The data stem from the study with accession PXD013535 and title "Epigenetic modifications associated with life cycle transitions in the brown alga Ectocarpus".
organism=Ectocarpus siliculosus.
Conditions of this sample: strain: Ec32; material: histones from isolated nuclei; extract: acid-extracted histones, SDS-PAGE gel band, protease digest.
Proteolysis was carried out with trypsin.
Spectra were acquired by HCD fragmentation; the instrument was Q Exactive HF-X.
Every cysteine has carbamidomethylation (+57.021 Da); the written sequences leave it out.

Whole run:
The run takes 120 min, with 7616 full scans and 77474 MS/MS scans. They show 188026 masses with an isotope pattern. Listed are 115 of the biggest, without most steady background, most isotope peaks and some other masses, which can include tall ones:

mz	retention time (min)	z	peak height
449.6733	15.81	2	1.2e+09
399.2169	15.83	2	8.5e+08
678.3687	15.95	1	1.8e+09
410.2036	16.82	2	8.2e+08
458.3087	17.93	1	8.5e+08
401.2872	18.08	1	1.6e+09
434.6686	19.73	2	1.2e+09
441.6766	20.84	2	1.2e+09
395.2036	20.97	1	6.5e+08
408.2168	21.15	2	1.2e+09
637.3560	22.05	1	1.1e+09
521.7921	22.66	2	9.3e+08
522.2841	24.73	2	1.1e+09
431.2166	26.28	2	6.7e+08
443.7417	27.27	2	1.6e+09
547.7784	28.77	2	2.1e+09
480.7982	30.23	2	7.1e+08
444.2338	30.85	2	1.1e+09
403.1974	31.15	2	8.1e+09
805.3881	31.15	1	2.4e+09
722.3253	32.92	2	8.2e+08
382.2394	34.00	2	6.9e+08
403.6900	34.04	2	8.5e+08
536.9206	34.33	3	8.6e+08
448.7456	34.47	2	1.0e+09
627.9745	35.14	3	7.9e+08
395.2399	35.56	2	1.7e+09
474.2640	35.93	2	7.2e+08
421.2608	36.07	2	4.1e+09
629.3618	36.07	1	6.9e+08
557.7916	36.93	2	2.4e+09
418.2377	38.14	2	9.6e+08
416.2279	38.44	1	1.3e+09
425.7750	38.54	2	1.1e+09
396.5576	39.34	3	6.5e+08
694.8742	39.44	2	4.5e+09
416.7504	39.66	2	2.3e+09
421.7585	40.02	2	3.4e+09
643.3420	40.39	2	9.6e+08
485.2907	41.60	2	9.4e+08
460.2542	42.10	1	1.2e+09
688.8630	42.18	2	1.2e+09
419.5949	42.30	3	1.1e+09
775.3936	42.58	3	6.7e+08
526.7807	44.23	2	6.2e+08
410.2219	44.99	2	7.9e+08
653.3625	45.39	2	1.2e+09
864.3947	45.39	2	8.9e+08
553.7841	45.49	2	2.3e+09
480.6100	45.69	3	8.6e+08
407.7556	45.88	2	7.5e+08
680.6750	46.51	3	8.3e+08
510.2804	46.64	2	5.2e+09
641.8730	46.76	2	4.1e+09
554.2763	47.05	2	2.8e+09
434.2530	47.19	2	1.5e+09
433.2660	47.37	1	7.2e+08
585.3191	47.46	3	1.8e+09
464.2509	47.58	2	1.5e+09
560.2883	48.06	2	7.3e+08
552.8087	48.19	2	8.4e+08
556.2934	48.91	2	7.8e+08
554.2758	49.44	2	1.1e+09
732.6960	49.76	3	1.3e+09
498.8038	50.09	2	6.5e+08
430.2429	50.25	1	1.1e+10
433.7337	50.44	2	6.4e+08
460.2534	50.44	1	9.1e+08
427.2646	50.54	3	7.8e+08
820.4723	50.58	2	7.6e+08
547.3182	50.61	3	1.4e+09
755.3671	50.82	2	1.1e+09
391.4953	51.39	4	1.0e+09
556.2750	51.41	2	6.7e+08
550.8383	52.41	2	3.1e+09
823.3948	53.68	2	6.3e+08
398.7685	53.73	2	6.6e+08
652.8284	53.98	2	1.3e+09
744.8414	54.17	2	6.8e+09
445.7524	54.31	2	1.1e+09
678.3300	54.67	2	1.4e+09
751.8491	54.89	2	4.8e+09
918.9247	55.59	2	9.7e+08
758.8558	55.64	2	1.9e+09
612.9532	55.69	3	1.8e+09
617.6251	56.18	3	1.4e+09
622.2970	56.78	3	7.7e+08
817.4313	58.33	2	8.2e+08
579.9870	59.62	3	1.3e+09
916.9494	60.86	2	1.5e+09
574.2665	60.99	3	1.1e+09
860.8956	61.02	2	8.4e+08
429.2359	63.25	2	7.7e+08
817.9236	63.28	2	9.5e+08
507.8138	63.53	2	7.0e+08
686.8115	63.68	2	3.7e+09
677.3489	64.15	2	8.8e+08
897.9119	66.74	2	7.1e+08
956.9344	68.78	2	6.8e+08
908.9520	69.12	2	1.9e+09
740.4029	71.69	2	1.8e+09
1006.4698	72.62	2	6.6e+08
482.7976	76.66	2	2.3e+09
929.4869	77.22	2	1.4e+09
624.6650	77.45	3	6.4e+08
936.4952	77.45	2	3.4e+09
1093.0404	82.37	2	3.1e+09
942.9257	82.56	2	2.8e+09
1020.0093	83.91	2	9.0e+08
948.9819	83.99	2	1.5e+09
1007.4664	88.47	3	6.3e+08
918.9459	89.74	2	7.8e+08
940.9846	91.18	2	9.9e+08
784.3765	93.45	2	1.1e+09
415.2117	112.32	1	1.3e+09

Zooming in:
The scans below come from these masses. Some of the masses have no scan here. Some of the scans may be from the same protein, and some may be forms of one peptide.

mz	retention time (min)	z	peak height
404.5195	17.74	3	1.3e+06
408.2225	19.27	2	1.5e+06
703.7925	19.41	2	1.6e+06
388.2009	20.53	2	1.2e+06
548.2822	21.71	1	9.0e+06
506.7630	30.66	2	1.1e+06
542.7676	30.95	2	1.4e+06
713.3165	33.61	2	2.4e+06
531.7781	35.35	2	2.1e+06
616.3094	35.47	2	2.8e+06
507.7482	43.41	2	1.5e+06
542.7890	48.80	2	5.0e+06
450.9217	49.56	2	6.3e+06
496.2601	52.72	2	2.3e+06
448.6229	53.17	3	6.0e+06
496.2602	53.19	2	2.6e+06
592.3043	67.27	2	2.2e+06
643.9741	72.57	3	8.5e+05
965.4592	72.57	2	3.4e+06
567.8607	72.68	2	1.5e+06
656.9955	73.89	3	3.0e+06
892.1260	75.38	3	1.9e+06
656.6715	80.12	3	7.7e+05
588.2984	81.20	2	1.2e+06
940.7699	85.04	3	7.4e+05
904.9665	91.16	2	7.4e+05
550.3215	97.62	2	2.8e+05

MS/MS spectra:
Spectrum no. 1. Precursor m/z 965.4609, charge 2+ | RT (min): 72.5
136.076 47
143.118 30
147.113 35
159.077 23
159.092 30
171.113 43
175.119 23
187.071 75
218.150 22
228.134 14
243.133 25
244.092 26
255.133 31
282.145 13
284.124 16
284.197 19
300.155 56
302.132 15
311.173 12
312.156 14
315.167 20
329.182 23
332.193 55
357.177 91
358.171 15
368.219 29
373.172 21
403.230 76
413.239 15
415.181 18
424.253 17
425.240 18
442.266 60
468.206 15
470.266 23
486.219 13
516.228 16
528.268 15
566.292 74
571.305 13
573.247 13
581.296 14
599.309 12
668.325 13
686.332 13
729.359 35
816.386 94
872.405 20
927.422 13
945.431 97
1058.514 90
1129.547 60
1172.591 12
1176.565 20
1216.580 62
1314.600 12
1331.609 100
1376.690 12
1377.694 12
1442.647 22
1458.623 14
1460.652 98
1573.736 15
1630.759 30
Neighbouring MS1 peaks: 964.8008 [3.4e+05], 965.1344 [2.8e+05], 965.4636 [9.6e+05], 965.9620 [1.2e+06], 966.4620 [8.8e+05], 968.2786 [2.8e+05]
Marked peaks:
m/z 147.113: y1+ +K
m/z 218.150: y2+ +A
m/z 332.193: y3+ +N
m/z 403.230: y4+ +A
m/z 566.292: y5+ +Y
m/z 729.359: y6+ +Y
m/z 816.386: y7+ +S
m/z 945.431: y8+ +E
m/z 1058.514: y9+ +L
m/z 1129.547: y10+ +A
m/z 1216.580: y11+ +S
m/z 1331.609: y12+ +D
m/z 1460.652: y13+ +E
m/z 1573.736: y14+ +L
m/z 1630.759: y15+ +G
m/z 187.071: b2+ +GE
m/z 300.155: b3+ +L
m/z 357.177: b4+ +G
m/z 599.309: b6+ +LE
m/z 872.405: b9+ +DSA
m/z 315.167: y3-NH3+
m/z 927.422: y8-H2O+
m/z 1442.647: y13-H2O+
m/z 282.145: b3-H2O+
m/z 581.296: b6-H2O+
m/z 159.077: a2+
m/z 329.182: a4+
m/z 571.305: a6+
m/z 143.118: internal-LG-CO
m/z 171.113: internal-LG
m/z 243.133: internal-EL
m/z 284.197: internal-LGL
m/z 413.239: internal-ELGL
m/z 415.181: internal-GLED
m/z 136.076: immonium Y
Assignment: GELGLEDSALESYYANAK
Certainty: secure

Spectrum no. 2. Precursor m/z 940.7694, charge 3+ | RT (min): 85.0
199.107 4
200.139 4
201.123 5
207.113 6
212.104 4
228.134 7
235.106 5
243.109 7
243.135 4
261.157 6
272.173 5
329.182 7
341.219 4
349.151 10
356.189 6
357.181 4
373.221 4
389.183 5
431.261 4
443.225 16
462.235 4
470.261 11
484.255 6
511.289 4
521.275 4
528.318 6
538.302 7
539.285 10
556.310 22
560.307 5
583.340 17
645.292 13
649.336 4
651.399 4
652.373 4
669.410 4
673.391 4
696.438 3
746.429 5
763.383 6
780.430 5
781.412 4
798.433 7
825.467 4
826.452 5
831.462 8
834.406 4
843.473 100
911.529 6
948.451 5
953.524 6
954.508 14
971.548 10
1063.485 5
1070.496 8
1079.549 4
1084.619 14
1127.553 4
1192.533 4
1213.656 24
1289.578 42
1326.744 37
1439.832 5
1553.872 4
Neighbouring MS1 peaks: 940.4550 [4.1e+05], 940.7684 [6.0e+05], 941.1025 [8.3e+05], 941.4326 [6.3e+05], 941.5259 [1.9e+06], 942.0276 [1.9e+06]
Marked peaks:
m/z 272.173: y2+ +PR
m/z 373.221: y3+ +T
m/z 649.336: y5+ +FE
m/z 763.383: y6+ +N
m/z 834.406: y7+ +A
m/z 948.451: y8+ +N
m/z 1063.485: y9+ +D
m/z 1192.533: y10+ +E
m/z 1289.578: y11+ +P
m/z 645.292: y11++
m/z 235.106: b2+ +SF
m/z 349.151: b3+ +N
m/z 462.235: b4+ +L
m/z 356.189: y3-NH3+
m/z 484.255: y4-H2O+
m/z 207.113: a2+
m/z 389.183: internal-PYQ
Assignment: SFNLPYQFGYTNVPEDNANFETPR
Certainty: secure
Likely also present: SIQNIIELQPPFAAVNK (2+, m/z 941.53): b2+ 201.123, y2+ 261.157, b3+ 329.182, y4+ 431.261, b4+ 443.225, b5+ 556.310, b7+ 798.433, y8+ 843.473, y10+ 1084.619, y11+ 1213.656, y12+ 1326.744, y13+ 1439.832, y14+ 1553.872

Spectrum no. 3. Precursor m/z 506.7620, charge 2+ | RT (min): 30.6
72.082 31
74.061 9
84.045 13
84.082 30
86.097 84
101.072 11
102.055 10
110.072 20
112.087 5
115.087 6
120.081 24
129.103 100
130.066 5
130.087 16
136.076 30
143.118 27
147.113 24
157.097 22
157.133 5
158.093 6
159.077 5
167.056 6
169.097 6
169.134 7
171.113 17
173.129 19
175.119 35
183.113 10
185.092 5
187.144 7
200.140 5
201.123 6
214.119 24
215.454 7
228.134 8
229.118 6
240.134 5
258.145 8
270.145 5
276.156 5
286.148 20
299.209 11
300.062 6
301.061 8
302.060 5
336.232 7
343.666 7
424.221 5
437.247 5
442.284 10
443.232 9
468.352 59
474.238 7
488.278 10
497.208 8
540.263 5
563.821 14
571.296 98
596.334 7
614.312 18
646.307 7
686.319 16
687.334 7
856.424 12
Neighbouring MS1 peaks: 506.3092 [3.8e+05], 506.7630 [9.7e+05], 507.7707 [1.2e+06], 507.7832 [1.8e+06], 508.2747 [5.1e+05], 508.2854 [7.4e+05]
Marked peaks:
m/z 175.119: y1+ +R
m/z 474.238: y4+ +GQN
m/z 571.296: y5+ +P
m/z 286.148: y5++
m/z 686.319: y6+ +D
m/z 343.666: y6++
m/z 856.424: y8+ +GL
m/z 157.097: b2+ +GV
m/z 214.119: b3+ +G
m/z 158.093: y1-NH3+
m/z 424.221: b5-H2O+
m/z 129.103: a2+
m/z 143.118: internal-GL-CO
m/z 171.113: internal-GL
m/z 201.123: internal-LD-CO
m/z 229.118: internal-LD
m/z 72.082: immonium V
m/z 84.045: immonium Q-NH3
m/z 86.097: immonium L/I
m/z 101.072: immonium Q
m/z 112.087: immonium R-NH3
Assignment: GVGLDPGQNR
Certainty: probable

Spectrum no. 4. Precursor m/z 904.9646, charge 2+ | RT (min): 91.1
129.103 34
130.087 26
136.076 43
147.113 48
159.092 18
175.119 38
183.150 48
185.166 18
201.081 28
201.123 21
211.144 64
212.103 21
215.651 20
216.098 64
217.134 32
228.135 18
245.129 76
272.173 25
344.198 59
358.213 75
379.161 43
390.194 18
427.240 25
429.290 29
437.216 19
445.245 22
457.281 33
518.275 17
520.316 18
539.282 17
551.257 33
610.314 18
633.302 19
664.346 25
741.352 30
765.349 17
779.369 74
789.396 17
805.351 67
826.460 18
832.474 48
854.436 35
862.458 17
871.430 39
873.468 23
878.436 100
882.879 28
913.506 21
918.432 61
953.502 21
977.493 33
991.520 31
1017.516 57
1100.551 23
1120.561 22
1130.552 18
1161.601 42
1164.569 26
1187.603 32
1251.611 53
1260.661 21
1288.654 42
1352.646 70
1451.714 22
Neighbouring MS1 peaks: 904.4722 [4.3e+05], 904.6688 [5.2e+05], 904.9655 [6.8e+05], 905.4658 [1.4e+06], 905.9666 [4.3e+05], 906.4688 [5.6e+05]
Marked peaks:
m/z 175.119: y1+ +R
m/z 272.173: y2+ +P
m/z 518.275: y4+ +M(+15.99)V
m/z 633.302: y5+ +D
m/z 805.351: y7+ +GD
m/z 918.432: y8+ +L
m/z 1017.516: y9+ +V
m/z 1164.569: y10+ +F
m/z 1251.611: y11+ +S
m/z 1352.646: y12+ +T
m/z 1451.714: y13+ +V
m/z 211.144: b2+ +LP
m/z 358.213: b3+ +F
m/z 457.281: b4+ +V
m/z 741.352: y7-CH4SO+
m/z 854.436: y8-CH4SO+
m/z 953.502: y9-CH4SO+
m/z 1187.603: y11-CH4SO+
m/z 1288.654: y12-CH4SO+
m/z 183.150: a2+
m/z 344.198: internal-PFV
m/z 445.245: internal-PFVT
Assignment: LPFVTSFVLGDDM(+15.99)VPR
Certainty: secure

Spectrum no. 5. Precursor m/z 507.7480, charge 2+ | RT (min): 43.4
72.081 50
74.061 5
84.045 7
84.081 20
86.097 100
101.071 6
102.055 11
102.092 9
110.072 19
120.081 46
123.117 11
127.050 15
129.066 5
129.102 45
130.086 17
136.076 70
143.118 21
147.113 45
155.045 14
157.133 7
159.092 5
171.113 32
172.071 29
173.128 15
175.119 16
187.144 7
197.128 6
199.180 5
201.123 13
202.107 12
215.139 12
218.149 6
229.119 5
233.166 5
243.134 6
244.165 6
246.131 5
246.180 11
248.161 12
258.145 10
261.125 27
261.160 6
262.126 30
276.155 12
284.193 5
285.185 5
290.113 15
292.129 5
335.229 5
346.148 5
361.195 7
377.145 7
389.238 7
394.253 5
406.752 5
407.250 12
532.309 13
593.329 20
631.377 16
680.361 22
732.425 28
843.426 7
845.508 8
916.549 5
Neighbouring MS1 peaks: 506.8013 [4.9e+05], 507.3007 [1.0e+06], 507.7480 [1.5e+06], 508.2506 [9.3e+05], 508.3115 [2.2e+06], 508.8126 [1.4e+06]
Marked peaks:
m/z 147.113: y1+ +K
m/z 276.155: y2+ +E
m/z 389.238: y3+ +L
m/z 593.329: y5+ +GF
m/z 680.361: y6+ +S
m/z 843.426: y7+ +Y
m/z 172.071: b2+ +GN
m/z 129.102: y1-H2O+
m/z 130.086: y1-NH3+
m/z 258.145: y2-H2O+
m/z 155.045: b2-NH3+
m/z 292.129: internal-SGF
m/z 84.045: immonium E-H2O
m/z 84.081: immonium K-NH3
m/z 86.097: immonium L/I
m/z 102.055: immonium E
m/z 120.081: immonium F
m/z 136.076: immonium Y
Assignment: GNYSGFLEK
Certainty: secure
Likely also present: VAITVTAAAAK (2+, m/z 508.31): b2+ 171.113, y2+ 218.149, y6+ 532.309, y7+ 631.377, y8+ 732.425, y9+ 845.508, y10+ 916.549

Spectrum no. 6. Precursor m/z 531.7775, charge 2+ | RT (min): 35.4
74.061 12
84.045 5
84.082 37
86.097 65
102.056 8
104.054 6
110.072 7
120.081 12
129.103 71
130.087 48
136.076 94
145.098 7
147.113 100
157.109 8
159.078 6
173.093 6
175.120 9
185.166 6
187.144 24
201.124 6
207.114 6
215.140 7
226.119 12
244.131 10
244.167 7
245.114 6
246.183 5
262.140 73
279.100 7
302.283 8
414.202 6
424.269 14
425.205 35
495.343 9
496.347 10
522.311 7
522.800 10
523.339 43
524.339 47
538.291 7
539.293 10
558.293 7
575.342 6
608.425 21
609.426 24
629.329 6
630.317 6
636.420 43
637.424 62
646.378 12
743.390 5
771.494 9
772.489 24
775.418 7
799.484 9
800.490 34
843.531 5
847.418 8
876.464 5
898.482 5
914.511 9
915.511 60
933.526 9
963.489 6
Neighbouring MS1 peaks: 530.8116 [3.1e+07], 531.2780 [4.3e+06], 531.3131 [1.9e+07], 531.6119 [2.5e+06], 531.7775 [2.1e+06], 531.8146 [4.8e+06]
Marked peaks:
m/z 147.113: y1+ +K
m/z 244.167: y2+ +P
m/z 630.317: y5+ +EQE
m/z 743.390: y6+ +L
m/z 963.489: y8+ +GY
m/z 130.087: y1-NH3+
m/z 129.103: a2+
m/z 84.045: immonium E-H2O
m/z 84.082: immonium K-NH3
m/z 86.097: immonium L/I
m/z 102.056: immonium E
m/z 136.076: immonium Y
Assignment: VGYLEQEPK
Certainty: secure
Likely also present: RGPLVIYDK (2+, m/z 530.81): y2+ 262.140, b4+ 424.269, y3+ 425.205, b5+ 523.339, y4+ 538.291, b6+ 636.420, b7+ 799.484, b8+ 914.511

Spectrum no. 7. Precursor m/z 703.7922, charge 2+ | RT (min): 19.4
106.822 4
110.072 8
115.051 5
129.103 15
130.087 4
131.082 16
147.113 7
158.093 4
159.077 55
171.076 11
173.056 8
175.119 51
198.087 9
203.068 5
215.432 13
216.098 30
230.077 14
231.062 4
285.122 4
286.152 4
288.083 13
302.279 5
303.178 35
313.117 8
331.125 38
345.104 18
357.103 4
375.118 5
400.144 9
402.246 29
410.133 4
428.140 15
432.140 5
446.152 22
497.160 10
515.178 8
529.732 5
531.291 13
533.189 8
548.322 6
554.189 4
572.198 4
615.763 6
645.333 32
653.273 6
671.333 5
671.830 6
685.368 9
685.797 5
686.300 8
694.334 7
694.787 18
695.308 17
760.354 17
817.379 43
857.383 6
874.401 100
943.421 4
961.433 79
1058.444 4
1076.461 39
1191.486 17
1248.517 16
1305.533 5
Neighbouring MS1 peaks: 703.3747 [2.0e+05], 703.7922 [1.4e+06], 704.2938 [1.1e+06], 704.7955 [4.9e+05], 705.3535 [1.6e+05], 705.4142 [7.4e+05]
Marked peaks:
m/z 175.119: y1+ +R
m/z 303.178: y2+ +Q
m/z 402.246: y3+ +V
m/z 531.291: y4+ +E
m/z 645.333: y5+ +N
m/z 760.354: y6+ +D
m/z 817.379: y7+ +G
m/z 874.401: y8+ +G
m/z 961.433: y9+ +S
m/z 1076.461: y10+ +D
m/z 1191.486: y11+ +D
m/z 1248.517: y12+ +G
m/z 1305.533: y13+ +G
m/z 653.273: y13++
m/z 159.077: b2+ +TG
m/z 216.098: b3+ +G
m/z 331.125: b4+ +D
m/z 446.152: b5+ +D
m/z 533.189: b6+ +S
m/z 158.093: y1-NH3+
m/z 286.152: y2-NH3+
m/z 857.383: y8-NH3+
m/z 943.421: y9-H2O+
m/z 1058.444: y10-H2O+
m/z 529.732: y10-H2O++
m/z 198.087: b3-H2O+
m/z 313.117: b4-H2O+
m/z 428.140: b5-H2O+
m/z 515.178: b6-H2O+
m/z 572.198: b7-H2O+
m/z 131.082: a2+
m/z 694.787: parent-H2O++
m/z 115.051: internal-GG
m/z 173.056: internal-GD
m/z 203.068: internal-DS
m/z 230.077: internal-DN
m/z 231.062: internal-DD
m/z 288.083: internal-GDD
m/z 345.104: internal-GGDD
Assignment: TGGDDSGGDNEVQR
Certainty: secure

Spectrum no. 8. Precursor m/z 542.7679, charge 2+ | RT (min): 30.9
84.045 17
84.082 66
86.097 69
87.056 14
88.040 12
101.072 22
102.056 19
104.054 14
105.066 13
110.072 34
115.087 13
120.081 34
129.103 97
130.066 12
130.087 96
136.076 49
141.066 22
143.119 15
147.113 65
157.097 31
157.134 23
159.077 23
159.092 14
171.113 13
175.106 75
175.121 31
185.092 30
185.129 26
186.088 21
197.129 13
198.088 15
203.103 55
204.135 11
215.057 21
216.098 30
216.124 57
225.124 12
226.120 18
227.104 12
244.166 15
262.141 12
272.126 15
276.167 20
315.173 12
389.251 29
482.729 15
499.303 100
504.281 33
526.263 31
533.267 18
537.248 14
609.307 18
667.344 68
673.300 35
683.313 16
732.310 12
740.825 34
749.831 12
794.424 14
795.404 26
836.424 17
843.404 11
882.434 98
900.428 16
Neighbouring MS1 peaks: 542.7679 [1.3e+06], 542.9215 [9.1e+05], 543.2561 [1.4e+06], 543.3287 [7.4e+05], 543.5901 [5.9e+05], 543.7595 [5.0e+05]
Marked peaks:
m/z 175.121: y1+ +R
m/z 276.167: y2+ +T
m/z 389.251: y3+ +L
m/z 504.281: y4+ +D
m/z 667.344: y5+ +Y
m/z 795.404: y6+ +Q
m/z 882.434: y7+ +S
m/z 203.103: b2+ +TT
m/z 185.092: b2-H2O+
m/z 272.126: b3-H2O+
m/z 175.106: a2+
m/z 262.141: a3+
m/z 84.045: immonium Q-NH3
m/z 86.097: immonium L/I
m/z 88.040: immonium D
m/z 101.072: immonium Q
m/z 136.076: immonium Y
Assignment: TTSQYDLTR
Certainty: secure

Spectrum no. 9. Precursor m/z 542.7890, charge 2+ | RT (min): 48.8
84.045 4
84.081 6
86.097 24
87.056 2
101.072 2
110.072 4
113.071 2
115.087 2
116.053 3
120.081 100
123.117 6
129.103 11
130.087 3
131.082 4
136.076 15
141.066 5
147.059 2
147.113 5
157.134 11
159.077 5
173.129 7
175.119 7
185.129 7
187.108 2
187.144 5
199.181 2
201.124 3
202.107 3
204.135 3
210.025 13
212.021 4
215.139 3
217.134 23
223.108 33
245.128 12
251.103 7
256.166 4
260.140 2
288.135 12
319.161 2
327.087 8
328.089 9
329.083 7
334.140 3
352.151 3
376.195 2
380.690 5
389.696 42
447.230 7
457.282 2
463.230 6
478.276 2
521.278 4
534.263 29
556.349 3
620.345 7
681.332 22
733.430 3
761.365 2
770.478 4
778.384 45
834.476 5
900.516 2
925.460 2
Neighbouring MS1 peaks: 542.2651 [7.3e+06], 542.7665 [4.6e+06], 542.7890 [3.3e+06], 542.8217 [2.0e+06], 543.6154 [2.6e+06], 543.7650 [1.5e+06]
Marked peaks:
m/z 147.113: y1+ +K
m/z 521.278: y4+ +NM(+15.99)L
m/z 620.345: y5+ +V
m/z 733.430: y6+ +L
m/z 834.476: y7+ +T
m/z 251.103: b2+ +SY
m/z 352.151: b3+ +T
m/z 129.103: y1-H2O+
m/z 130.087: y1-NH3+
m/z 457.282: y4-CH4SO+
m/z 556.349: y5-CH4SO+
m/z 770.478: y7-CH4SO+
m/z 334.140: b3-H2O+
m/z 447.230: b4-H2O+
m/z 223.108: a2+
m/z 84.081: immonium K-NH3
m/z 86.097: immonium L/I
m/z 87.056: immonium N
m/z 136.076: immonium Y
Assignment: SYTLVNM(+15.99)LK
Certainty: secure
Likely also present: GTFPFSANSR (2+, m/z 542.26): b2+ 159.077, y1+ 175.119, y3+ 376.195, y5+ 534.263, y6+ 681.332, y7+ 778.384, y8+ 925.460

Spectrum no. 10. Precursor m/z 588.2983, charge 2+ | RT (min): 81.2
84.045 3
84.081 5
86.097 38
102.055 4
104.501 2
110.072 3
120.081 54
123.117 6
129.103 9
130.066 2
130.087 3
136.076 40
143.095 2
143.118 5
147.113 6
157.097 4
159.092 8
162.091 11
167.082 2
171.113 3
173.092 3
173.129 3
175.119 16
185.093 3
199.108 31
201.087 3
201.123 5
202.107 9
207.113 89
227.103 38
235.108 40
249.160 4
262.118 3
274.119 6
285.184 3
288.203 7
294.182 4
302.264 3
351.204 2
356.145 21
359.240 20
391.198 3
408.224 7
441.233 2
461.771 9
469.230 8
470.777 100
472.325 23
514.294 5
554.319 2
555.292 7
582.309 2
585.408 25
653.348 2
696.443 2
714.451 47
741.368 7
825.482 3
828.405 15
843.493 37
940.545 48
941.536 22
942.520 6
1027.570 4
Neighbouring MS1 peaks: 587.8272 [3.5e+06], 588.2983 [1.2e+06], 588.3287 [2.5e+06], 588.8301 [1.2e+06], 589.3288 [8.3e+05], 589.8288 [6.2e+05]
Marked peaks:
m/z 147.113: y1+ +K
m/z 294.182: y2+ +F
m/z 408.224: y3+ +N
m/z 555.292: y4+ +F
m/z 741.368: y5+ +W
m/z 828.405: y6+ +S
m/z 235.108: b2+ +AY
m/z 129.103: y1-H2O+
m/z 130.087: y1-NH3+
m/z 391.198: y3-NH3+
m/z 207.113: a2+
m/z 84.081: immonium K-NH3
m/z 86.097: immonium L/I
m/z 120.081: immonium F
m/z 136.076: immonium Y
m/z 159.092: immonium W
Assignment: AYLSWFNFK
Certainty: secure
Likely also present: FSPEELLALR (2+, m/z 587.83): y1+ 175.119, y2+ 288.203, y3+ 359.240, y4+ 472.325, y5+ 585.408, y6+ 714.451, y7+ 843.493, y8+ 940.545

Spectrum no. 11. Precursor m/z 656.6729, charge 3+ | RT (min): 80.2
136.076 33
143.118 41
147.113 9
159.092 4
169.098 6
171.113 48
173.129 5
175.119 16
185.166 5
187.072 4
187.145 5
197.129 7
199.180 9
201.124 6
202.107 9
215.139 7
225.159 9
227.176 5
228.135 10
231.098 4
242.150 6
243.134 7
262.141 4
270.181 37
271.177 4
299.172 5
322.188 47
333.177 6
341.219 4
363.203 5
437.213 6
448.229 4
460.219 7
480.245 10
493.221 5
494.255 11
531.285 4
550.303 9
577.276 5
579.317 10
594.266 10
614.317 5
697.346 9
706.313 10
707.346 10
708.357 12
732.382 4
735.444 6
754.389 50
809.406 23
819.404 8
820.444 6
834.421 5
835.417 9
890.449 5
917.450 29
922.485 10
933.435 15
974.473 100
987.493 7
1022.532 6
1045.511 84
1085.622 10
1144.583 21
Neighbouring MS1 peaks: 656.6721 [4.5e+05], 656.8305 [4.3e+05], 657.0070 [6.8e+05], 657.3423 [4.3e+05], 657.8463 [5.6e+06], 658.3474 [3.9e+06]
Marked peaks:
m/z 147.113: y1+ +K
m/z 262.141: y2+ +D
m/z 333.177: y3+ +A
m/z 480.245: y4+ +F
m/z 579.317: y5+ +V
m/z 708.357: y6+ +E
m/z 809.406: y7+ +T
m/z 922.485: y8+ +L
m/z 933.435: b9+
Assignment: MSTLKDEAGILTEVFADK
Certainty: probable

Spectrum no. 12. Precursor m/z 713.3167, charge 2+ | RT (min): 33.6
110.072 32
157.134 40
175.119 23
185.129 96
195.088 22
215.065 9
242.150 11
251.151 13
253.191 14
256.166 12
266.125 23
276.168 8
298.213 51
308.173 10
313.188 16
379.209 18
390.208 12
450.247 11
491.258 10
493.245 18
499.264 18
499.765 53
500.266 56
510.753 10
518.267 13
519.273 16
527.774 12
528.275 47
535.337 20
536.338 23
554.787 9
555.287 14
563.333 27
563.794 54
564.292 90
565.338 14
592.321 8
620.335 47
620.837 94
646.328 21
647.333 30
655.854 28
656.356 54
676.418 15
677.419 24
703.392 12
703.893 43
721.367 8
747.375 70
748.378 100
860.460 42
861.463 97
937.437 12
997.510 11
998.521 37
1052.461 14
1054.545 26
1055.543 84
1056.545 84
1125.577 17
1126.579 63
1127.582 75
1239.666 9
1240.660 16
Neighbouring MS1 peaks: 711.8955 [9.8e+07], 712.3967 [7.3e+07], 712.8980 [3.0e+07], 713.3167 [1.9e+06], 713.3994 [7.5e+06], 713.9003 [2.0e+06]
Marked peaks:
m/z 175.119: y1+ +R
m/z 379.209: y3+ +GF
m/z 592.321: y6+ +VGG
m/z 721.367: y7+ +E
m/z 937.437: y9+ +SE
m/z 1052.461: y10+ +D
Assignment: GTSQDSEEVGGGFR
Certainty: probable

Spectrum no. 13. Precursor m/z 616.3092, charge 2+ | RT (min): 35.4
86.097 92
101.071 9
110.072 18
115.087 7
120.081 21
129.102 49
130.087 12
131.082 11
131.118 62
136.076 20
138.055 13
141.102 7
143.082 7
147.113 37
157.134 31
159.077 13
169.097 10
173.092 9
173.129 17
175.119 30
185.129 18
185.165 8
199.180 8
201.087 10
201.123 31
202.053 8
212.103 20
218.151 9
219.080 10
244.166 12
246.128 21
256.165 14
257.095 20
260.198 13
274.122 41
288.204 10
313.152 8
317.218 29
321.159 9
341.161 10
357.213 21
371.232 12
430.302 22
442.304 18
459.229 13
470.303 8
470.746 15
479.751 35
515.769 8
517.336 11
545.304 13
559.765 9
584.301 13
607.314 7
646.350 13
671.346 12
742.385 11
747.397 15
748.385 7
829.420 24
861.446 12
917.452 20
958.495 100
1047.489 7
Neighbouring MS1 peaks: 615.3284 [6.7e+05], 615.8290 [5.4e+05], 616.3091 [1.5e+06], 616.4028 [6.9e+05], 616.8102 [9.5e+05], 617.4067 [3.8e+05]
Marked peaks:
m/z 175.119: y1+ +R
m/z 288.204: y2+ +L
m/z 545.304: y5+ +GAE
m/z 646.350: y6+ +T
m/z 747.397: y7+ +T
m/z 861.446: y8+ +N
m/z 958.495: y9+ +P
m/z 479.751: y9++
m/z 559.765: y10++ +C
m/z 274.122: b2+ +LC
m/z 470.746: y9-H2O++
m/z 246.128: a2+
m/z 313.152: internal-PNT
m/z 86.097: immonium L/I
Assignment: LCPNTTGAELR
Certainty: secure

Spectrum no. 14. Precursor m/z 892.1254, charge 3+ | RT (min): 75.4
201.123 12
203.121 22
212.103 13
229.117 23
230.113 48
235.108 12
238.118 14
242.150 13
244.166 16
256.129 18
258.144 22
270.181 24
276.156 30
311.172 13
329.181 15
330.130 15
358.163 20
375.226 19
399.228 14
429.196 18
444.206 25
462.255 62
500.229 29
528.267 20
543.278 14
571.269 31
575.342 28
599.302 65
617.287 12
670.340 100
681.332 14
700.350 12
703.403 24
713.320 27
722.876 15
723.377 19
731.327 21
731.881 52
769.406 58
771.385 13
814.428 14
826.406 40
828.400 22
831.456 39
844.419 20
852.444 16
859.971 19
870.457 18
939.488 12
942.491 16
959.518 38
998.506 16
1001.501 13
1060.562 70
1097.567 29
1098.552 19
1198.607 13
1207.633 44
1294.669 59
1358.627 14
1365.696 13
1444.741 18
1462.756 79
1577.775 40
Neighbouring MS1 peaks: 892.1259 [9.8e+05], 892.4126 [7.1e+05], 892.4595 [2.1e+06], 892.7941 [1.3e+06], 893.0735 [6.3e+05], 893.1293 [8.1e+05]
Marked peaks:
m/z 276.156: y2+ +EK
m/z 375.226: y3+ +V
m/z 462.255: y4+ +S
m/z 575.342: y5+ +L
m/z 703.403: y6+ +Q
m/z 831.456: y7+ +Q
m/z 959.518: y8+ +Q
m/z 1060.562: y9+ +T
m/z 1207.633: y10+ +F
m/z 1294.669: y11+ +S
m/z 1365.696: y12+ +A
m/z 1462.756: y13+ +P
m/z 731.881: y13++
m/z 1577.775: y14+ +D
m/z 270.181: b3+ +AVV
m/z 399.228: b4+ +E
m/z 528.267: b5+ +E
m/z 599.302: b6+ +A
m/z 670.340: b7+ +A
m/z 769.406: b8+ +V
m/z 870.457: b9+ +T
m/z 998.506: b10+ +Q
m/z 1097.567: b11+ +V
m/z 258.144: y2-H2O+
m/z 814.428: y7-NH3+
m/z 942.491: y8-NH3+
m/z 1444.741: y13-H2O+
m/z 722.876: y13-H2O++
m/z 723.377: y13-NH3++
m/z 852.444: b9-H2O+
m/z 201.123: internal-VT
m/z 212.103: internal-TQ-H2O
m/z 229.117: internal-VE
m/z 230.113: internal-TQ
m/z 235.108: internal-SF
m/z 238.118: internal-PAS-H2O
m/z 242.150: internal-QL
m/z 256.129: internal-PAS
m/z 311.172: internal-VTQ-H2O
m/z 329.181: internal-VTQ
m/z 330.130: internal-EEA
m/z 358.163: internal-VEE
m/z 429.196: internal-VEEA
m/z 444.206: internal-TQVD
Assignment: AVVEEAAVTQVDPASFTQQQLSVEK
Certainty: secure

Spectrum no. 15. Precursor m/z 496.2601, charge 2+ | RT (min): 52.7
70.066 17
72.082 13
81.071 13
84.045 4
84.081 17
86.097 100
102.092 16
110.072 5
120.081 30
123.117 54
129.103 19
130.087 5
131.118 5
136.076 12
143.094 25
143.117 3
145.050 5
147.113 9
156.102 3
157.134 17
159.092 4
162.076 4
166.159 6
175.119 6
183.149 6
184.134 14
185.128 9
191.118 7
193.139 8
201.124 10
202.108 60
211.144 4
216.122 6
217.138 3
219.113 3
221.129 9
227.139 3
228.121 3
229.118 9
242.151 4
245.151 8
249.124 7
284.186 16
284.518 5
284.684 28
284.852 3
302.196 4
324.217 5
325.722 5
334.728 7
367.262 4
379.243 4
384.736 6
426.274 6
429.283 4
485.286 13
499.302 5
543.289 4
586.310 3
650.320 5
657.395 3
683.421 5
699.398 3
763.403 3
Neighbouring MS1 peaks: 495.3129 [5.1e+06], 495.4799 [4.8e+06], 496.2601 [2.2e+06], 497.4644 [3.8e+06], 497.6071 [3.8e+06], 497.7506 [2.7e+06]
Marked peaks:
m/z 147.113: y1+ +K
m/z 650.320: y6+
m/z 763.403: y7+ +I
m/z 229.118: b2+ +ID
m/z 129.103: y1-H2O+
m/z 130.087: y1-NH3+
m/z 201.124: a2+
m/z 84.081: immonium K-NH3
m/z 86.097: immonium L/I
Assignment: IDIGM(+15.99)LADK
Certainty: probable

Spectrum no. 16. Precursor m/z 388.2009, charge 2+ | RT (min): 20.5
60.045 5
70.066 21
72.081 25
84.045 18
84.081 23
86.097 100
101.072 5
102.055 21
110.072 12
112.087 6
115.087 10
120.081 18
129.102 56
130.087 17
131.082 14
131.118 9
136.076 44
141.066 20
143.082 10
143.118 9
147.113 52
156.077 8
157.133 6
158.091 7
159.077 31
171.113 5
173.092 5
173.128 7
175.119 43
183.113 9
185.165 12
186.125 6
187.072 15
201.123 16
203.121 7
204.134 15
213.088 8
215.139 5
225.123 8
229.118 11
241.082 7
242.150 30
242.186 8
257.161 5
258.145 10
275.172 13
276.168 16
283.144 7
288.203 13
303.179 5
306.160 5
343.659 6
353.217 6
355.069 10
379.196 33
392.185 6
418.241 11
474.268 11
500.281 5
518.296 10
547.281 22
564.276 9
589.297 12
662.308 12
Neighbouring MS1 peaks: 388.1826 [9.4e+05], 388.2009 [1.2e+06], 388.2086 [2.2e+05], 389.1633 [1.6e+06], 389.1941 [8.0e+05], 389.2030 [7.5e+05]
Marked peaks:
m/z 175.119: y1+ +R
m/z 418.241: y4+ +TAA
m/z 547.281: y5+ +E
m/z 662.308: y6+ +D
m/z 229.118: b2+ +LD
m/z 158.091: y1-NH3+
m/z 201.123: a2+
m/z 379.196: parent-H2O++
m/z 84.045: immonium E-H2O
m/z 86.097: immonium L/I
m/z 102.055: immonium E
m/z 112.087: immonium R-NH3
Assignment: LDETAAR
Certainty: favoured
Also possible: LDSGDIR, outside chance

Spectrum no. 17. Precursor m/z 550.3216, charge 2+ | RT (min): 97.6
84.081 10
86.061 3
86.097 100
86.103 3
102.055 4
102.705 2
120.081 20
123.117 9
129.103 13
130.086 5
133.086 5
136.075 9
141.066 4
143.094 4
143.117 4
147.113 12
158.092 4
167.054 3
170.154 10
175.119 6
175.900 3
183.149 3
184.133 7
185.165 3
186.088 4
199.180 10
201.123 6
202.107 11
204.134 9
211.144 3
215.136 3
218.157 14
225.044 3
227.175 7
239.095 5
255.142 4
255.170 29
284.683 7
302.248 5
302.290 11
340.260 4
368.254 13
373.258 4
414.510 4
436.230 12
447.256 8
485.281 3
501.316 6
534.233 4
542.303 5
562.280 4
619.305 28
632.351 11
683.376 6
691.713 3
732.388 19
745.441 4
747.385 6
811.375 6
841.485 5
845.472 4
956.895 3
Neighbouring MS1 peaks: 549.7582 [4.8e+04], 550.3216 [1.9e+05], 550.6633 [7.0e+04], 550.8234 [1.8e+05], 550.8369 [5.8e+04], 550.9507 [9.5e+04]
Marked peaks: no assignments
Assignment: unknown

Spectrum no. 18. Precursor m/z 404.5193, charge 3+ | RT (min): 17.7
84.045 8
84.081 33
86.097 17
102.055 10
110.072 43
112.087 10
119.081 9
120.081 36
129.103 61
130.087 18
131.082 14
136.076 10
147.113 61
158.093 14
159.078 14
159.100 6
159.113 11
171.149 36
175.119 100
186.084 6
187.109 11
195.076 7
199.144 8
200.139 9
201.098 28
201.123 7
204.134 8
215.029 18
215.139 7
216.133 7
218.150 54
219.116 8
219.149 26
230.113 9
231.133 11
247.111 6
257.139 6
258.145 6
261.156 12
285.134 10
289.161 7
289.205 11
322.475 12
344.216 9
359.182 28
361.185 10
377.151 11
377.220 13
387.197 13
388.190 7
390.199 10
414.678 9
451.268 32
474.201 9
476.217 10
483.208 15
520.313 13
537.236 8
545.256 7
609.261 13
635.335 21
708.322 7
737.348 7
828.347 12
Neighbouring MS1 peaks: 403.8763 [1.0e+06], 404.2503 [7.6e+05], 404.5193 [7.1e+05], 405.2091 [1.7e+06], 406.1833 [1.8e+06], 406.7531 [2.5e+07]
Marked peaks:
m/z 147.113: y1+ +K
m/z 204.134: y2+ +G
m/z 261.156: y3+ +G
m/z 131.082: y3++
m/z 390.199: y4+ +E
m/z 537.236: y5+ +M(+15.99)
m/z 129.103: y1-H2O+
m/z 130.087: y1-NH3+
m/z 187.109: y2-NH3+
m/z 158.093: a2+
m/z 84.045: immonium E-H2O
m/z 84.081: immonium K-NH3
m/z 86.097: immonium L/I
m/z 102.055: immonium E
Assignment: NAM(+15.99)QTLM(+15.99)EGGK
Certainty: favoured

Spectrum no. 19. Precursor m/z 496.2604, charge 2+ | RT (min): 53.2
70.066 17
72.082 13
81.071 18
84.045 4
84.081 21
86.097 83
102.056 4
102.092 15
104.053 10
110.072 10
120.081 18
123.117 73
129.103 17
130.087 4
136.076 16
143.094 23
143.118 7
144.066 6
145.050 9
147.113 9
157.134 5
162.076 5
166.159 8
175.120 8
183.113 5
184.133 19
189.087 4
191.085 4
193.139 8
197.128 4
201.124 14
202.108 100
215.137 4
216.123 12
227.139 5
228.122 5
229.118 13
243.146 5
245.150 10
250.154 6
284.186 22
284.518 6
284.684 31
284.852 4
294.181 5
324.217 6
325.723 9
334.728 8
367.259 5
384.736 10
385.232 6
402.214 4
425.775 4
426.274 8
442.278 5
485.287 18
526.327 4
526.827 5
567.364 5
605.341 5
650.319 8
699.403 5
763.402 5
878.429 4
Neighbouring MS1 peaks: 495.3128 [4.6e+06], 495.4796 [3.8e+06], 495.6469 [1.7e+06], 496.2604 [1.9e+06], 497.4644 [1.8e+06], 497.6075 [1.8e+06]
The same precursor as scan 15 and at about the same time. The peaks in common include scan 15's b2+, y1+, y6+ and y7+.
Marked peaks:
m/z 147.113: y1+ +K
m/z 650.319: y6+
m/z 763.402: y7+ +I
m/z 878.429: y8+ +D
m/z 229.118: b2+ +ID
m/z 129.103: y1-H2O+
m/z 130.087: y1-NH3+
m/z 699.403: y7-CH4SO+
m/z 201.124: a2+
m/z 84.081: immonium K-NH3
m/z 86.097: immonium L/I
m/z 104.053: immonium M
Assignment: IDIGM(+15.99)LADK
Certainty: secure

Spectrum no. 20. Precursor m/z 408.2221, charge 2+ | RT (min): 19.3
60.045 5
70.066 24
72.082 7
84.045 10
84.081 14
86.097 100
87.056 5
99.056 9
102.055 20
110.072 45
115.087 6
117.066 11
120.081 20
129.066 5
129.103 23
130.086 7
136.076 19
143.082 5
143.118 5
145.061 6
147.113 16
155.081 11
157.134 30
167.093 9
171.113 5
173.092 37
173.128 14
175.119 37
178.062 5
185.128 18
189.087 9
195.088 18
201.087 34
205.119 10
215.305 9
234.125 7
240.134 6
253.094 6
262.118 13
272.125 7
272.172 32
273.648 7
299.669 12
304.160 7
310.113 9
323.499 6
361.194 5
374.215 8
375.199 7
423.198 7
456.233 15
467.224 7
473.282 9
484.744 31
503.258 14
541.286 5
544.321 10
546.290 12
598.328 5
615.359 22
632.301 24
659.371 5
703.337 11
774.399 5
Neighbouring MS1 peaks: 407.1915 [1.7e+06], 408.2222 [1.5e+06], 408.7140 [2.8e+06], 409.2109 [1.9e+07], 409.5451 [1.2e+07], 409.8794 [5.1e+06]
Marked peaks:
m/z 175.119: y1+ +R
m/z 374.215: y4+ +AAG
m/z 473.282: y5+ +V
m/z 544.321: y6+ +A
m/z 615.359: y7+ +A
m/z 201.087: b2+ +AE
m/z 272.125: b3+ +A
m/z 598.328: y7-NH3+
m/z 299.669: y7-NH3++
m/z 173.092: a2+
m/z 72.082: immonium V
m/z 84.045: immonium E-H2O
m/z 102.055: immonium E
Assignment: AEAAVAAGR
Certainty: favoured

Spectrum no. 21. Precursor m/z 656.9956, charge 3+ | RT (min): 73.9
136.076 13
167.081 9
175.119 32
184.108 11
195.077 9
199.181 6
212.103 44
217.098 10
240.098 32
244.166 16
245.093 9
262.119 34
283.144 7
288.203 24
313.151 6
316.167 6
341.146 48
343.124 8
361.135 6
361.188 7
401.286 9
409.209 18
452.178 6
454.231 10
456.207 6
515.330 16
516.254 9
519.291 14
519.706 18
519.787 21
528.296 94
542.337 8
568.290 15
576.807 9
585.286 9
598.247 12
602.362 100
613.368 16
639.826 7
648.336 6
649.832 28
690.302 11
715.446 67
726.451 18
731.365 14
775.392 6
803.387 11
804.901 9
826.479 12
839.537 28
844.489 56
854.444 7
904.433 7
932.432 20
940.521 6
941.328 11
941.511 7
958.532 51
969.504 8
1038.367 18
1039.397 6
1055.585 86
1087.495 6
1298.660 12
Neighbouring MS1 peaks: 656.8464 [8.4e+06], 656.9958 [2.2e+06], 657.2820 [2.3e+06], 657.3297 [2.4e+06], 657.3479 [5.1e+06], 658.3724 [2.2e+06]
Marked peaks:
m/z 244.166: y2+ +PK
m/z 1298.660: y11+
m/z 649.832: y11++
m/z 731.365: y12++ +Y
m/z 804.901: y13++ +F
m/z 262.119: b2+ +FN
m/z 361.188: b3+ +V
m/z 245.093: b2-NH3+
m/z 136.076: immonium Y
Assignment: FNVFYPDLIDREDTPK
Certainty: probable
Likely also present: ASDSILLAAIGGPK (2+, m/z 656.88): b4+ 361.135, y7+ 613.368, y8+ 726.451, y9+ 839.537

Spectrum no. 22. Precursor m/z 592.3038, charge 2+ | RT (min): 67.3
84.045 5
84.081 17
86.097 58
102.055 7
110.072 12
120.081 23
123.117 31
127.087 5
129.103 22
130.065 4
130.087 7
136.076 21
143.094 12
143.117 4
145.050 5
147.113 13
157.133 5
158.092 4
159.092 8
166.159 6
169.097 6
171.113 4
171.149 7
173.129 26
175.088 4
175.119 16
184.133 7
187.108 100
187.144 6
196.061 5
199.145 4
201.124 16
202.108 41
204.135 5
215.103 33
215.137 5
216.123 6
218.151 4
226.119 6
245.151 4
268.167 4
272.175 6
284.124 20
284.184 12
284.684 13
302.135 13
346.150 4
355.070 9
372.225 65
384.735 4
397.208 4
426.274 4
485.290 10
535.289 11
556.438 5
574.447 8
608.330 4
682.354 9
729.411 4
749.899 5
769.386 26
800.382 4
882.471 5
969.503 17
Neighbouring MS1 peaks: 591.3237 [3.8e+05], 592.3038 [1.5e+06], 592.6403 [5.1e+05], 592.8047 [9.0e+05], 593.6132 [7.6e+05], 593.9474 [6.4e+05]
Marked peaks:
m/z 147.113: y1+ +K
m/z 218.151: y2+ +A
m/z 372.225: y4+ +PG
m/z 535.289: y5+ +Y
m/z 682.354: y6+ +F
m/z 769.386: y7+ +S
m/z 882.471: y8+ +L
m/z 969.503: y9+ +S
m/z 215.103: b2+ +DV
m/z 302.135: b3+ +S
m/z 129.103: y1-H2O+
m/z 130.087: y1-NH3+
m/z 201.124: y2-NH3+
m/z 284.124: b3-H2O+
m/z 397.208: b4-H2O+
m/z 187.108: a2+
m/z 226.119: internal-PGA
m/z 84.081: immonium K-NH3
m/z 86.097: immonium L/I
m/z 120.081: immonium F
m/z 136.076: immonium Y
Assignment: DVSLSFYPGAK
Certainty: secure

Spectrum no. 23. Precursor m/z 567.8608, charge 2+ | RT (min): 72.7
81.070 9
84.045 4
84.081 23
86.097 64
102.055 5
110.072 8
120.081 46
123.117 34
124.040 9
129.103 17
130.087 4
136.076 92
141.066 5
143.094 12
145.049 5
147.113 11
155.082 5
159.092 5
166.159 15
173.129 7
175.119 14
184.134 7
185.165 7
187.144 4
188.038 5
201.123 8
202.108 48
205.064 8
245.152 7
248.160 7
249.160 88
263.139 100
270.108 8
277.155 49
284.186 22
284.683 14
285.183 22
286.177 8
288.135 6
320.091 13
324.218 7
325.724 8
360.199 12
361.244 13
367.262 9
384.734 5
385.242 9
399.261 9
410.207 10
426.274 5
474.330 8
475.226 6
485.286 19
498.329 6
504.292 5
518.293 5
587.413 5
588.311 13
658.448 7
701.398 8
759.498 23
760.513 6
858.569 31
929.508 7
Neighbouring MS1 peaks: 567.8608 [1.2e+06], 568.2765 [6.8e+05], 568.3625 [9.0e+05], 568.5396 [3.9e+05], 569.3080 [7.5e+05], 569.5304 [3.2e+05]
Marked peaks:
m/z 147.113: y1+ +K
m/z 248.160: y2+ +T
m/z 361.244: y3+ +L
m/z 474.330: y4+ +I
m/z 587.413: y5+ +I
m/z 658.448: y6+ +A
m/z 759.498: y7+ +T
m/z 858.569: y8+ +V
m/z 277.155: b2+ +YL
m/z 129.103: y1-H2O+
m/z 130.087: y1-NH3+
m/z 249.160: a2+
m/z 286.177: internal-TAI
m/z 385.242: internal-LVTA
m/z 399.261: internal-TAII
m/z 84.081: immonium K-NH3
m/z 86.097: immonium L/I
m/z 136.076: immonium Y
Assignment: YLVTAIILTK
Certainty: secure

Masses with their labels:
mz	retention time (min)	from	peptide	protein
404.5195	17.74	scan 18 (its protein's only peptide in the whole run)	NAM(+15.99)QTLM(+15.99)EGGK (uncertain)	Fe2OG dioxygenase domain-containing protein (D8LU35), if the peptide is right (rests on one peptide)
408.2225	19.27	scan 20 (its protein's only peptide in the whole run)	AEAAVAAGR (uncertain)	Uncharacterized protein (D7FQ01), if the peptide is right (rests on one peptide)
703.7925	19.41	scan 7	TGGDDSGGDNEVQR	26S proteasome regulatory ATPase subunit (D7G1P5)
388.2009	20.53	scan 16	LDETAAR (uncertain)	Fungal lipase-like domain-containing protein (D8LI31), if the peptide is right
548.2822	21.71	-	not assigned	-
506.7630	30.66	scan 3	GVGLDPGQNR	Protein phosphatase (D8LCX2)
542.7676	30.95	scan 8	TTSQYDLTR	EIF3e
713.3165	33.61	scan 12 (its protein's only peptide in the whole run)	GTSQDSEEVGGGFR	Uncharacterized protein (D8LG77) (rests on one peptide)
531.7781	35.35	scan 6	VGYLEQEPK	ABC transporter ATP-binding protein (D7G5T9)
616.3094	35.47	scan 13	LCPNTTGAELR	26S proteasome regulatory ATPase subunit (D7G1P5)
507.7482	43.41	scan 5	GNYSGFLEK	ABC transporter ATP-binding protein (D7G5T9)
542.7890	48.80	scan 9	SYTLVNM(+15.99)LK	EIF3e
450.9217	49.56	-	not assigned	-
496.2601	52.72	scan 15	IDIGM(+15.99)LADK	EIF3e
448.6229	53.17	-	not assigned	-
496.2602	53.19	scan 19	IDIGM(+15.99)LADK	EIF3e
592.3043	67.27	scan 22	DVSLSFYPGAK	ABC transporter ATP-binding protein (D7G5T9)
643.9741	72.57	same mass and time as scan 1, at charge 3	GELGLEDSALESYYANAK	EIF3e
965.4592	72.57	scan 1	GELGLEDSALESYYANAK	EIF3e
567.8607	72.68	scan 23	YLVTAIILTK	EIF3e
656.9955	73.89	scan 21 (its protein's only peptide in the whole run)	FNVFYPDLIDREDTPK	Splicing factor Cactin (D7FKP9) (rests on one peptide)
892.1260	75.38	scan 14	AVVEEAAVTQVDPASFTQQQLSVEK	EIF3e
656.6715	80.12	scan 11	MSTLKDEAGILTEVFADK	EIF3e
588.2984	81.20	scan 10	AYLSWFNFK	ABC transporter ATP-binding protein (D7G5T9)
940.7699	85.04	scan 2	SFNLPYQFGYTNVPEDNANFETPR	Protein phosphatase (D8LCX2)
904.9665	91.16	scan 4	LPFVTSFVLGDDM(+15.99)VPR	Fungal lipase-like domain-containing protein (D8LI31)
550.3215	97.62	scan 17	not assigned	-

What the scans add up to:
- Scans 1, 8, 9, 11, 14, 15, 19 and 23: 7 peptides of Eukaryotic translation initiation factor 3 subunit E (EIF3e, D7G8N1). These scans cover residues 13-21, 95-137, 151-168, 291-300, 387-395 and 451-459 of its 538 residues.
- Scans 2 and 3: 2 peptides of Protein phosphatase (Esi_0111_0088, D8LCX2). These scans cover residues 164-173 and 378-401 of its 538 residues.
- Scans 5, 6, 10 and 22: 4 peptides of ABC transporter ATP-binding protein (Esi_0067_0101, D7G5T9). These scans cover residues 148-158, 195-203, 366-374 and 555-563 of its 683 residues.
- Scans 7 and 13: 2 peptides of 26S proteasome regulatory ATPase subunit (Esi_0455_0003, D7G1P5). These scans cover residues 30-43 and 122-132 of its 179 residues.